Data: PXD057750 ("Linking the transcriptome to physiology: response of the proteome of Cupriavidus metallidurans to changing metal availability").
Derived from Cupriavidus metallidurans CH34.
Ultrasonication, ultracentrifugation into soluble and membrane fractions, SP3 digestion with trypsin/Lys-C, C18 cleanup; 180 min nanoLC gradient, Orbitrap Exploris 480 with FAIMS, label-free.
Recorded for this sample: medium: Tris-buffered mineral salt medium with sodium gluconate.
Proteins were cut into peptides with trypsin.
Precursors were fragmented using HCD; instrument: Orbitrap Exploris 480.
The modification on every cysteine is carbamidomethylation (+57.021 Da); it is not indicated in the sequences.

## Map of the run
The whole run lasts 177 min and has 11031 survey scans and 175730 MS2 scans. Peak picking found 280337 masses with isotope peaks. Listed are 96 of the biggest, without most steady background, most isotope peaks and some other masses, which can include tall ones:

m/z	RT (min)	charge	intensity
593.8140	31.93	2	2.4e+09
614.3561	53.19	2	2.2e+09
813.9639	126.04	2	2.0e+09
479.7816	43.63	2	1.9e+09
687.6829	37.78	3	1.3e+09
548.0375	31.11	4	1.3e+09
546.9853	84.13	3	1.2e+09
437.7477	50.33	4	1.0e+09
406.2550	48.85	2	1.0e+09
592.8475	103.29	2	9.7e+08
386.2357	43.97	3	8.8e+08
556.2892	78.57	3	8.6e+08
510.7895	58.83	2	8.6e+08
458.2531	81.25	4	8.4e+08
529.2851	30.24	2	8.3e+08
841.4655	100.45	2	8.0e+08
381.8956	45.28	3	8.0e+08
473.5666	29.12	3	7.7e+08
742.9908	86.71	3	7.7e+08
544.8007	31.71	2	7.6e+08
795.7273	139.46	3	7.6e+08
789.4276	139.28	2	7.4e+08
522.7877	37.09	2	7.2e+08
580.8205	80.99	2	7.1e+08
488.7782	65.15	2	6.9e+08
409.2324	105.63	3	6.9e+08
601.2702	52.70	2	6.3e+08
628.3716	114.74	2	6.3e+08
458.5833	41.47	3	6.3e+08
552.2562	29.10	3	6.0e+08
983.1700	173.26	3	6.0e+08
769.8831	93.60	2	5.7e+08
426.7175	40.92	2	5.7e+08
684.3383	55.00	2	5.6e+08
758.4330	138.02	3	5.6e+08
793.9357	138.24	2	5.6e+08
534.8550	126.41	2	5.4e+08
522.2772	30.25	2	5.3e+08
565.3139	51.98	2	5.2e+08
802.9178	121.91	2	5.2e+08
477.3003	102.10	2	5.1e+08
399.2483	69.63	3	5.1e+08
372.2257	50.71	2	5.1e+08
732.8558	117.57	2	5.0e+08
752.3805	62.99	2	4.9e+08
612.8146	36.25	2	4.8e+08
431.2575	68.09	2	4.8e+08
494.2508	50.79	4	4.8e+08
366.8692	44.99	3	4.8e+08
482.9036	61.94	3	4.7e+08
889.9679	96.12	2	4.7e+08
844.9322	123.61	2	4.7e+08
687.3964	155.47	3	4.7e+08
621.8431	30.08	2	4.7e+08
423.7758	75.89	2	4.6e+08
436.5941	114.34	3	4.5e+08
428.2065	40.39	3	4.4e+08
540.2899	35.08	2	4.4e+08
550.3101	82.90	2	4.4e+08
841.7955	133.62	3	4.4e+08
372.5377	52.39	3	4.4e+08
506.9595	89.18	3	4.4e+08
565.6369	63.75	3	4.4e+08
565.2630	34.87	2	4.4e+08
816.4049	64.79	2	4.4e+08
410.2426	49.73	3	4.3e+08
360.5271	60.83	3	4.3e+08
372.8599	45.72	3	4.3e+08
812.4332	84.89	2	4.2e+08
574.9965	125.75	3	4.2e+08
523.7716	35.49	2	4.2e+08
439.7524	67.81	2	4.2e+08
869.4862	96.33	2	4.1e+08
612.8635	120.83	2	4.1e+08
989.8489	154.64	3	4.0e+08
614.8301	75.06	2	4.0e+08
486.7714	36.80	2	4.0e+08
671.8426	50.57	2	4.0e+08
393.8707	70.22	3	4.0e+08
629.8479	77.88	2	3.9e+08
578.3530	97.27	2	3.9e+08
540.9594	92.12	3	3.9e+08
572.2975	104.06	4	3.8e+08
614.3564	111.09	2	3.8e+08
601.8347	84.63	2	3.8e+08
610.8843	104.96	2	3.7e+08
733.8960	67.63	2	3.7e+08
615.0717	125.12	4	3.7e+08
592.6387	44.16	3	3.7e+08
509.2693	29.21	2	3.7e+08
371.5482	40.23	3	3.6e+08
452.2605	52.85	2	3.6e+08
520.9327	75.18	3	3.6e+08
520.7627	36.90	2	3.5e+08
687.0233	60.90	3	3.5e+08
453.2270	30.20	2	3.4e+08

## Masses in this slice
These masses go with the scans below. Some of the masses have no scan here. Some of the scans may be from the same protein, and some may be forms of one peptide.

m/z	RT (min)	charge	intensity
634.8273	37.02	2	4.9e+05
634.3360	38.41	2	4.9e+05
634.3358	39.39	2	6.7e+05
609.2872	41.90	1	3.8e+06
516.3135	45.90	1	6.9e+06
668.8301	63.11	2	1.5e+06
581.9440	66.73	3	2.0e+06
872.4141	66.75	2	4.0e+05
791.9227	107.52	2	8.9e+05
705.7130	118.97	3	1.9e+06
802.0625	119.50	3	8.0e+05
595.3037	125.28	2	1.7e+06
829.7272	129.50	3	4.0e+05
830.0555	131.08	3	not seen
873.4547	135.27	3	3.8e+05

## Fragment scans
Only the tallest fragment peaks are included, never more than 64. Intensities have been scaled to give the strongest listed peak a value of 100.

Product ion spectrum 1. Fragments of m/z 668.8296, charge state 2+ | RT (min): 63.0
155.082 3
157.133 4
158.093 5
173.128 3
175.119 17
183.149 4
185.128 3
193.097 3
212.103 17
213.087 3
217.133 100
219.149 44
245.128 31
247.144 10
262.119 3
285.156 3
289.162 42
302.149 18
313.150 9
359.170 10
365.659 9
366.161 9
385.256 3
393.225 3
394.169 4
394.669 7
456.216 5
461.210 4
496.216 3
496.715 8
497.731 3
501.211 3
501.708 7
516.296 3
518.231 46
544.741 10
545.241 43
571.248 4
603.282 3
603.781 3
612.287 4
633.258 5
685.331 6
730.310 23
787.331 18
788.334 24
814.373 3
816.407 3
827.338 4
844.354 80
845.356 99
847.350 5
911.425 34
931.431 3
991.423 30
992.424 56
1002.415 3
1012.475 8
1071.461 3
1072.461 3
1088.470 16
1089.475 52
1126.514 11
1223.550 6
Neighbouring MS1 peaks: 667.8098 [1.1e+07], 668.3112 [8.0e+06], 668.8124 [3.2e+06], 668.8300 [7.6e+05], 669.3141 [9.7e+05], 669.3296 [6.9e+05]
Leading candidate: IPNTPEYEFAR (very likely, 90%)
From: Zinc metalloprotease, peptidase family M48 (Rmet_0487, Q1LR53)
Peak assignments:
158.093 y1-NH3
175.119 y1
183.149 a2
393.225 y3
456.216 y7 2+
497.731 y8-H2O 2+
603.282 y10-H2O 2+
603.781 y10-NH3 2+
612.287 y10 2+
685.331 y5
814.373 y6
911.425 y7
1012.475 y8
1126.514 y9
Looks chimeric with: FVPFGGPDGGDGGR, charge 2, m/z 667.81; its peaks: b2 247.144, y3 289.162, y5 461.210, y6 518.231, y7 633.258, y8 730.310, y9 787.331, y10 844.354, b10 931.431, y11 991.423, y12 1088.470

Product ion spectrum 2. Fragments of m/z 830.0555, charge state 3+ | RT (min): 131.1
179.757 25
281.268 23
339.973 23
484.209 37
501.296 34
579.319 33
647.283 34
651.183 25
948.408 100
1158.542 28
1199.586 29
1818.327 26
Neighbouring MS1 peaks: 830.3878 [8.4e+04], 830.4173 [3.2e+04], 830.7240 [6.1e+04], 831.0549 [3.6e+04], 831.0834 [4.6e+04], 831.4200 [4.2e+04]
Leading candidate: RDPDYVSDPLMNDYLN(deam)ALGYR (toss-up, 60%) or RDPDYVSDPLMN(deam)DYLNALGYR (long shot, 25%)
From: Zinc metalloprotease, peptidase family M48 (Rmet_0487, Q1LR53)
Peak assignments (best match):
484.209 b4
579.319 y5
647.283 b5
948.408 b8
1158.542 b10
1199.586 y10

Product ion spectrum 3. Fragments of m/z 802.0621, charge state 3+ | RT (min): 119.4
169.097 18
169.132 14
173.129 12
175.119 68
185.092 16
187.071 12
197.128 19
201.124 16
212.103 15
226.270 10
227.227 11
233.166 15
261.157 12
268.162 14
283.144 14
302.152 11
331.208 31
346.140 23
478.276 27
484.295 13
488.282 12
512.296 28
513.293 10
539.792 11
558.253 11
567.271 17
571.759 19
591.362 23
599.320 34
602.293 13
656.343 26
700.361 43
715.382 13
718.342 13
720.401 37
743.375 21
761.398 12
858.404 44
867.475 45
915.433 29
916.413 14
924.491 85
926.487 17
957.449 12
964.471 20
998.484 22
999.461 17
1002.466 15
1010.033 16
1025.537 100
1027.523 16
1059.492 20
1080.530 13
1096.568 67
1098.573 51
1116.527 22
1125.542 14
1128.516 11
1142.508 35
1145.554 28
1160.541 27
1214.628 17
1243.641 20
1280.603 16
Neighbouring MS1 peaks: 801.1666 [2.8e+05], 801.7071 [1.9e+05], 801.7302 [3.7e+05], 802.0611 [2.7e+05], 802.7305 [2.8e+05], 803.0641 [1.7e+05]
Leading candidate: RQNISGSN(deam)GSGTFATGFELFGVR selected as M+1 (very likely, 90%)
From: Zinc metalloprotease, peptidase family M48 (Rmet_0487, Q1LR53)
Peak assignments:
173.129 int. IS-CO
175.119 y1
201.124 int. IS
233.166 int. LF-CO
261.157 int. LF
331.208 y3
478.276 y4
484.295 a4
512.296 b4
539.792 y10-H2O 2+
571.759 b12-H2O 2+
591.362 y5
599.320 b5
656.343 b6
715.382 a7
720.401 y6
743.375 b7
858.404 b8
867.475 y7
915.433 b9
924.491 y8
1002.466 b10
1025.537 y9
1059.492 b11
1096.568 y10
1142.508 b12-H2O
1160.541 b12
1243.641 y11

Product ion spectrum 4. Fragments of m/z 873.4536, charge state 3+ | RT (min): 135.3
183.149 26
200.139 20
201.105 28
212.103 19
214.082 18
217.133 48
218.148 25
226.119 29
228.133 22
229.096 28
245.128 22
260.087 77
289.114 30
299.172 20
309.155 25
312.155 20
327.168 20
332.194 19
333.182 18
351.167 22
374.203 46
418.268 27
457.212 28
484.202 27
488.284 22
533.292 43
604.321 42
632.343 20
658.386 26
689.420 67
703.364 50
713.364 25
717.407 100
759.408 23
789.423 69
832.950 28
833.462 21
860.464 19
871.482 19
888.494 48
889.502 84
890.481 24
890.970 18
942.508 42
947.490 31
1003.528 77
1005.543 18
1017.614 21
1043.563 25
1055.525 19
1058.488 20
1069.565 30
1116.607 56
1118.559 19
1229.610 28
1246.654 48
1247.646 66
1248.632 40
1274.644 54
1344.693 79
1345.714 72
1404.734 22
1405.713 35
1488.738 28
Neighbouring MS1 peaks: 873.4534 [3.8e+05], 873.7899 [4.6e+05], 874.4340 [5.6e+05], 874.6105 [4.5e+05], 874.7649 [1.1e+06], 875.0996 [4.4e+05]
Leading candidate: RLYGNIPGATSGSPMLDVMAVELAR (near certain, 99%)
From: Zinc metalloprotease, peptidase family M48 (Rmet_0487, Q1LR53)
Peak assignments:
217.133 b3 2+
226.119 int. PGA
327.168 int. PGAT
457.212 int. PMLD
488.284 y4
604.321 b5
658.386 y6
717.407 b6
789.423 y7
871.482 b8
888.494 y8
942.508 b9
1003.528 y9
1043.563 b10
1116.607 y10
1246.654 a13
1247.646 y11
1274.644 b13
1344.693 y12
1488.738 y14

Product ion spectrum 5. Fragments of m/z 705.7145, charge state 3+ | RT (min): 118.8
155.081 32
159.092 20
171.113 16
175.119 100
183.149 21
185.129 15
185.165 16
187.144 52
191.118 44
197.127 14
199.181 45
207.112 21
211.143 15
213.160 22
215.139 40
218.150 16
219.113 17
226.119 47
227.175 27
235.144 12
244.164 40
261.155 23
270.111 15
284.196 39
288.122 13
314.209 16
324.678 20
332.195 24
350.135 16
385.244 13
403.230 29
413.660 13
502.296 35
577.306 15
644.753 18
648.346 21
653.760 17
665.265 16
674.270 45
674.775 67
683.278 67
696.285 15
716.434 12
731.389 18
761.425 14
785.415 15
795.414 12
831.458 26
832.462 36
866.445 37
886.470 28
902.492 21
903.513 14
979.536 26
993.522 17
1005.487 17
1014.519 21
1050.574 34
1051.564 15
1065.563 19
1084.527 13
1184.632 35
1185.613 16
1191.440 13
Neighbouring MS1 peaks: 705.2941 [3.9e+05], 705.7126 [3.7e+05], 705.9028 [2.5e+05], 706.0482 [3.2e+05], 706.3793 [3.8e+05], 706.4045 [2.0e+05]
Leading candidate: AFPLSHAAALAYADTLVAANK (near certain, 99%)
From: Zinc metalloprotease, peptidase family M48 (Rmet_0487, Q1LR53)
Peak assignments:
191.118 a2
219.113 b2
261.155 y2
270.111 int. ADT-H2O
288.122 int. ADT
314.209 int. TLV
332.195 y3
350.135 int. YAD
385.244 int. TLVA
403.230 y4
502.296 y5
577.306 int. PLSHAA
716.434 y7
795.414 b8
831.458 y8
866.445 b9
902.492 y9
979.536 b10
1050.574 b11
1065.563 y10
Looks chimeric with: LLGLQTYFTAGVK, charge 2, m/z 705.90; its peaks: b2 227.175, b3 284.196, y7 785.415, y8 886.470, y11 1184.632

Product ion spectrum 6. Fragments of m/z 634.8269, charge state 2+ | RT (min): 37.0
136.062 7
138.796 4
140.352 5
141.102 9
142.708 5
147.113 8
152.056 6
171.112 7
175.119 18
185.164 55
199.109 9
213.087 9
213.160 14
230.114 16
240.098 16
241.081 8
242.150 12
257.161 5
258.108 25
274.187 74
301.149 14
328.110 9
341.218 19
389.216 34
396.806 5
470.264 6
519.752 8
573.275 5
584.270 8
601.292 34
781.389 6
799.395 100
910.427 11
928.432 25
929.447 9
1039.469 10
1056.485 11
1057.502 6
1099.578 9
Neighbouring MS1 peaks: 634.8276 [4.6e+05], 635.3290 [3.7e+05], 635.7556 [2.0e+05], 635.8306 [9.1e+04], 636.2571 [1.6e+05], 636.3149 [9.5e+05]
Leading candidate: VIQEPTPN(deam)DVR (very likely, 95%)
From: Zinc metalloprotease, peptidase family M48 (Rmet_0487, Q1LR53)
Peak assignments:
171.112 int. PT-CO
175.119 y1
185.164 a2
199.109 int. PT
213.087 int. PN(deam)
213.160 b2
230.114 int. QE-CO
240.098 int. QE-H2O
242.150 int. IQ
257.161 y2-NH3
258.108 int. QE
274.187 y2
301.149 y5 2+
341.218 b3
389.216 y3
470.264 b4
519.752 y9-H2O 2+
584.270 y5-NH3
601.292 y5
781.389 y7-H2O
799.395 y7
910.427 y8-H2O
928.432 y8
1039.469 y9-NH3
1056.485 y9

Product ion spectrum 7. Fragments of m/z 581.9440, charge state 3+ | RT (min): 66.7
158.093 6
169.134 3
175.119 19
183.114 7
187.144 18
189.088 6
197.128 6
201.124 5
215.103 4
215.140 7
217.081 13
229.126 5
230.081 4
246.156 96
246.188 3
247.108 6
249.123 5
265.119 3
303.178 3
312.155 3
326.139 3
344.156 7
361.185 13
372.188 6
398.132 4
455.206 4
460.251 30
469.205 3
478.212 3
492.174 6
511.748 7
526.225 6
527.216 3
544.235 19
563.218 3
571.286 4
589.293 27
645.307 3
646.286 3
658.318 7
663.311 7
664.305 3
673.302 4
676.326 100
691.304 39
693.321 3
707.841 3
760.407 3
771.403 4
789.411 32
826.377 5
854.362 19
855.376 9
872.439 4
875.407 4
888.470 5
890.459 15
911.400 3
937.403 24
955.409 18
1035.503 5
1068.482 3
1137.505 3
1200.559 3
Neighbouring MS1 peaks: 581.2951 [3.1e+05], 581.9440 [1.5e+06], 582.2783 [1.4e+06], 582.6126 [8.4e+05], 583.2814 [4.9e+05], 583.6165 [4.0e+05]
Leading candidate: KAGDGDFYTLSEVDAR (near certain, 99%)
From: Zinc metalloprotease, peptidase family M48 (Rmet_0487, Q1LR53)
Peak assignments:
158.093 y1-NH3
175.119 y1
183.114 b2-NH3
187.144 int. TL-CO
189.088 int. SE-CO
197.128 int. TL-H2O
201.124 int. LS
215.103 int. VD
215.140 int. TL
217.081 int. SE
229.126 y2-NH3
246.156 y2
247.108 int. YT-H2O
265.119 int. YT
344.156 y3-NH3
361.185 y3
372.188 b4
460.251 y4
469.205 b9-H2O 2+
478.212 b9 2+
526.225 b6-H2O
527.216 b6-NH3
544.235 b6
571.286 y5-H2O
589.293 y5
658.318 y11 2+
663.311 a7
673.302 b7-H2O
676.326 y6
691.304 b7
771.403 y7-H2O
789.411 y7
826.377 a8
854.362 b8
872.439 y8-H2O
890.459 y8
937.403 b9-H2O
955.409 b9
1035.503 y9-H2O

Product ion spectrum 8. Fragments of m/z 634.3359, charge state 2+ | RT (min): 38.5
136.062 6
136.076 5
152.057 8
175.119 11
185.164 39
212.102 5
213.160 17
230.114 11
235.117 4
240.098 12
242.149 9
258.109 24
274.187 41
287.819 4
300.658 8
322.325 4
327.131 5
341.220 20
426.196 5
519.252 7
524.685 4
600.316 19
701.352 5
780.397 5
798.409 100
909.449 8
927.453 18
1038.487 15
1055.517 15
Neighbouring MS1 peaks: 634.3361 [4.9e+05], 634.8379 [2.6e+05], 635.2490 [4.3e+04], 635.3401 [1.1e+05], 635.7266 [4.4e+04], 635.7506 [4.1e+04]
Compared with scan 6, the neutral mass is about 0.98 Da lighter. The peaks in common include scan 6's b2, b3, y1 and y2. Moved by the same mass, divided by the ion's charge: that scan's y5 to 600.316, y5 2+ to 300.658, y7 to 798.409, y8 to 927.453, y9 to 1055.517.
Leading candidate: VIQEPTPNDVR (near certain, 99%)
From: Zinc metalloprotease, peptidase family M48 (Rmet_0487, Q1LR53)
Peak assignments:
175.119 y1
185.164 a2
212.102 int. PN
213.160 b2
230.114 int. QE-CO
240.098 int. QE-H2O
242.149 int. IQ
258.109 int. QE
274.187 y2
300.658 y5 2+
327.131 int. PND
341.220 b3
426.196 int. PNDV
519.252 y9-H2O 2+
600.316 y5
701.352 y6
780.397 y7-H2O
798.409 y7
909.449 y8-H2O
927.453 y8
1038.487 y9-NH3
1055.517 y9

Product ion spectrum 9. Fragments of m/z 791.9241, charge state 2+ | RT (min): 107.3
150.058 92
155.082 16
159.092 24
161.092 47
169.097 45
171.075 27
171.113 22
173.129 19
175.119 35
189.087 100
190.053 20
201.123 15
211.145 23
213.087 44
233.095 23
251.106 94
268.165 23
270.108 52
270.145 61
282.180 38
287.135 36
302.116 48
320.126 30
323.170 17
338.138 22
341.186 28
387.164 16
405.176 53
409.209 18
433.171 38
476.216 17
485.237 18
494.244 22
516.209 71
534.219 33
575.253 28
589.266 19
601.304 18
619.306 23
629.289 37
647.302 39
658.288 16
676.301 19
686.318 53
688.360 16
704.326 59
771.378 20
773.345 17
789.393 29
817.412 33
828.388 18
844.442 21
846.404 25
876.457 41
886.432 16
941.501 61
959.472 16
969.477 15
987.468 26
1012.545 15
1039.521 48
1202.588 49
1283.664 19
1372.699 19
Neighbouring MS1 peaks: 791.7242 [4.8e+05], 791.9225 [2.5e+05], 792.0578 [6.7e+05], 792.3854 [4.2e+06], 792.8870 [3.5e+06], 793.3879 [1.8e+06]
Leading candidate: LPAVYYGIAFANQR (very likely, 90%)
From: Zinc metalloprotease, peptidase family M48 (Rmet_0487, Q1LR53)
Peak assignments:
175.119 y1
211.145 b2
282.180 b3
876.457 y8
1039.521 y9
1202.588 y10
1372.699 y12

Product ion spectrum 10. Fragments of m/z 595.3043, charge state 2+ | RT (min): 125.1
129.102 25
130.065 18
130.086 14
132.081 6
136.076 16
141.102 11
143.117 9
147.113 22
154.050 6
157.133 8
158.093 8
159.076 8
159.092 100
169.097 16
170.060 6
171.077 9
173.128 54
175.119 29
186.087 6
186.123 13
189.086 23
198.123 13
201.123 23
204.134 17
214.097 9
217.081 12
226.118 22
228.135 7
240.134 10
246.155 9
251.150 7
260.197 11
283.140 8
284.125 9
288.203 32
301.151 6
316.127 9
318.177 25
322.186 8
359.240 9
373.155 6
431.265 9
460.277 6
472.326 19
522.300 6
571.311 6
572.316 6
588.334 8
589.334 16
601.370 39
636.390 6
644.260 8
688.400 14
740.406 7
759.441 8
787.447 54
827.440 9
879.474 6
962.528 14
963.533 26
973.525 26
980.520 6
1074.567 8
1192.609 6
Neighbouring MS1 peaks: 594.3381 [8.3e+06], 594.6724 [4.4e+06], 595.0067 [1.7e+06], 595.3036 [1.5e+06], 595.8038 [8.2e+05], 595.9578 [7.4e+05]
Leading candidate: SEWWELLAR (near certain, 99%)
From: Zinc metalloprotease, peptidase family M48 (Rmet_0487, Q1LR53)
Peak assignments:
158.093 y1-NH3
159.092 imm W
175.119 y1
189.086 a2
217.081 b2
246.155 y2
359.240 y3
472.326 y4
601.370 y5
787.447 y6
973.525 y7

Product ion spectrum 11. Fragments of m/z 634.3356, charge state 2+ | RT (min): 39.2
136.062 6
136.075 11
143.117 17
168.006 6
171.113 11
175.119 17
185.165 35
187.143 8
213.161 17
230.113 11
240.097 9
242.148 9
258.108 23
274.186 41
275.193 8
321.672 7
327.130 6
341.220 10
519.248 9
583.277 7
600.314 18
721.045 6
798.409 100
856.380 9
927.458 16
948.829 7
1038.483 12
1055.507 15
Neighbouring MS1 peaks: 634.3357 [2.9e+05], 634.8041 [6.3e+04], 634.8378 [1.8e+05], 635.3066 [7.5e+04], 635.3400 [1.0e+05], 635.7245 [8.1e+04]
Same precursor as scan 8. Recurring here: that scan's b2, b3, y1, y2, y5, y7, y8 and y9.
Leading candidate: VIQEPTPNDVR (near certain, 99%)
From: Zinc metalloprotease, peptidase family M48 (Rmet_0487, Q1LR53)
Peak assignments:
175.119 y1
185.165 a2
213.161 b2
230.113 int. QE-CO
240.097 int. QE-H2O
258.108 int. QE
274.186 y2
327.130 int. PND
341.220 b3
519.248 y9-H2O 2+
583.277 y5-NH3
600.314 y5
798.409 y7
927.458 y8
1038.483 y9-NH3
1055.507 y9

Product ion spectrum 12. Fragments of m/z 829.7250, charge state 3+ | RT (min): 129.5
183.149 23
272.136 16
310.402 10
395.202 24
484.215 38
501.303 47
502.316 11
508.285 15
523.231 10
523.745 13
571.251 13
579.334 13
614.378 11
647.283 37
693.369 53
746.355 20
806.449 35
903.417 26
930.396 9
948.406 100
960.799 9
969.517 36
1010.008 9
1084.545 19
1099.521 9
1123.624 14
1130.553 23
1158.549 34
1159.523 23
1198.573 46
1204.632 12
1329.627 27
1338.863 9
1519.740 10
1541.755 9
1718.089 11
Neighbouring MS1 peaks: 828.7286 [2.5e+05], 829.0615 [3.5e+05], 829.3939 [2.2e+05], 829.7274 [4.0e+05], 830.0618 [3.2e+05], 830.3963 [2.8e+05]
Leading candidate: RDPDYVSDPLMNDYLNALGYR (near certain, 99%)
From: Zinc metalloprotease, peptidase family M48 (Rmet_0487, Q1LR53)
Peak assignments:
272.136 b2
395.202 y3
484.215 b4
508.285 y4
523.231 b9 2+
571.251 b10-NH3 2+
579.334 y5
647.283 b5
693.369 y6
746.355 b6
806.449 y7
930.396 b8-H2O
948.406 b8
969.517 y8
1084.545 y9
1099.521 y19-H2O 2+
1130.553 a10
1158.549 b10
1198.573 y10
1329.627 y11

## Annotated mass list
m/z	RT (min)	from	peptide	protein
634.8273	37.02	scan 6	VIQEPTPN(deam)DVR	Zinc metalloprotease, peptidase family M48 (Q1LR53)
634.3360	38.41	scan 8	VIQEPTPNDVR	Zinc metalloprotease, peptidase family M48 (Q1LR53)
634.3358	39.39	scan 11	VIQEPTPNDVR	Zinc metalloprotease, peptidase family M48 (Q1LR53)
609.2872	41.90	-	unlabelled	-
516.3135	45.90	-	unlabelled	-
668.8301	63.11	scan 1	IPNTPEYEFAR	Zinc metalloprotease, peptidase family M48 (Q1LR53)
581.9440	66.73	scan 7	KAGDGDFYTLSEVDAR	Zinc metalloprotease, peptidase family M48 (Q1LR53)
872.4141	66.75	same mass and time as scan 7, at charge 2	KAGDGDFYTLSEVDAR	Zinc metalloprotease, peptidase family M48 (Q1LR53)
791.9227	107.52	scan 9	LPAVYYGIAFANQR	Zinc metalloprotease, peptidase family M48 (Q1LR53)
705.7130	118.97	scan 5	AFPLSHAAALAYADTLVAANK	Zinc metalloprotease, peptidase family M48 (Q1LR53)
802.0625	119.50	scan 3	RQNISGSN(deam)GSGTFATGFELFGVR selected as M+1	Zinc metalloprotease, peptidase family M48 (Q1LR53)
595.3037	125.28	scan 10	SEWWELLAR	Zinc metalloprotease, peptidase family M48 (Q1LR53)
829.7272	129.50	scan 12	RDPDYVSDPLMNDYLNALGYR	Zinc metalloprotease, peptidase family M48 (Q1LR53)
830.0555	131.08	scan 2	RDPDYVSDPLMNDYLN(deam)ALGYR (uncertain)	Zinc metalloprotease, peptidase family M48 (Q1LR53)
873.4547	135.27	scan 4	RLYGNIPGATSGSPMLDVMAVELAR	Zinc metalloprotease, peptidase family M48 (Q1LR53)

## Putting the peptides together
- Scans 1, 2, 3, 4, 5, 6, 7, 8, 9, 10, 11 and 12: 9 peptides of Zinc metalloprotease, peptidase family M48 (Rmet_0487, Q1LR53). These scans cover residues 153-173, 180-202, 371-381, 386-396, 415-428, 444-468, 486-506, 525-533 and 570-585 of its 605 residues.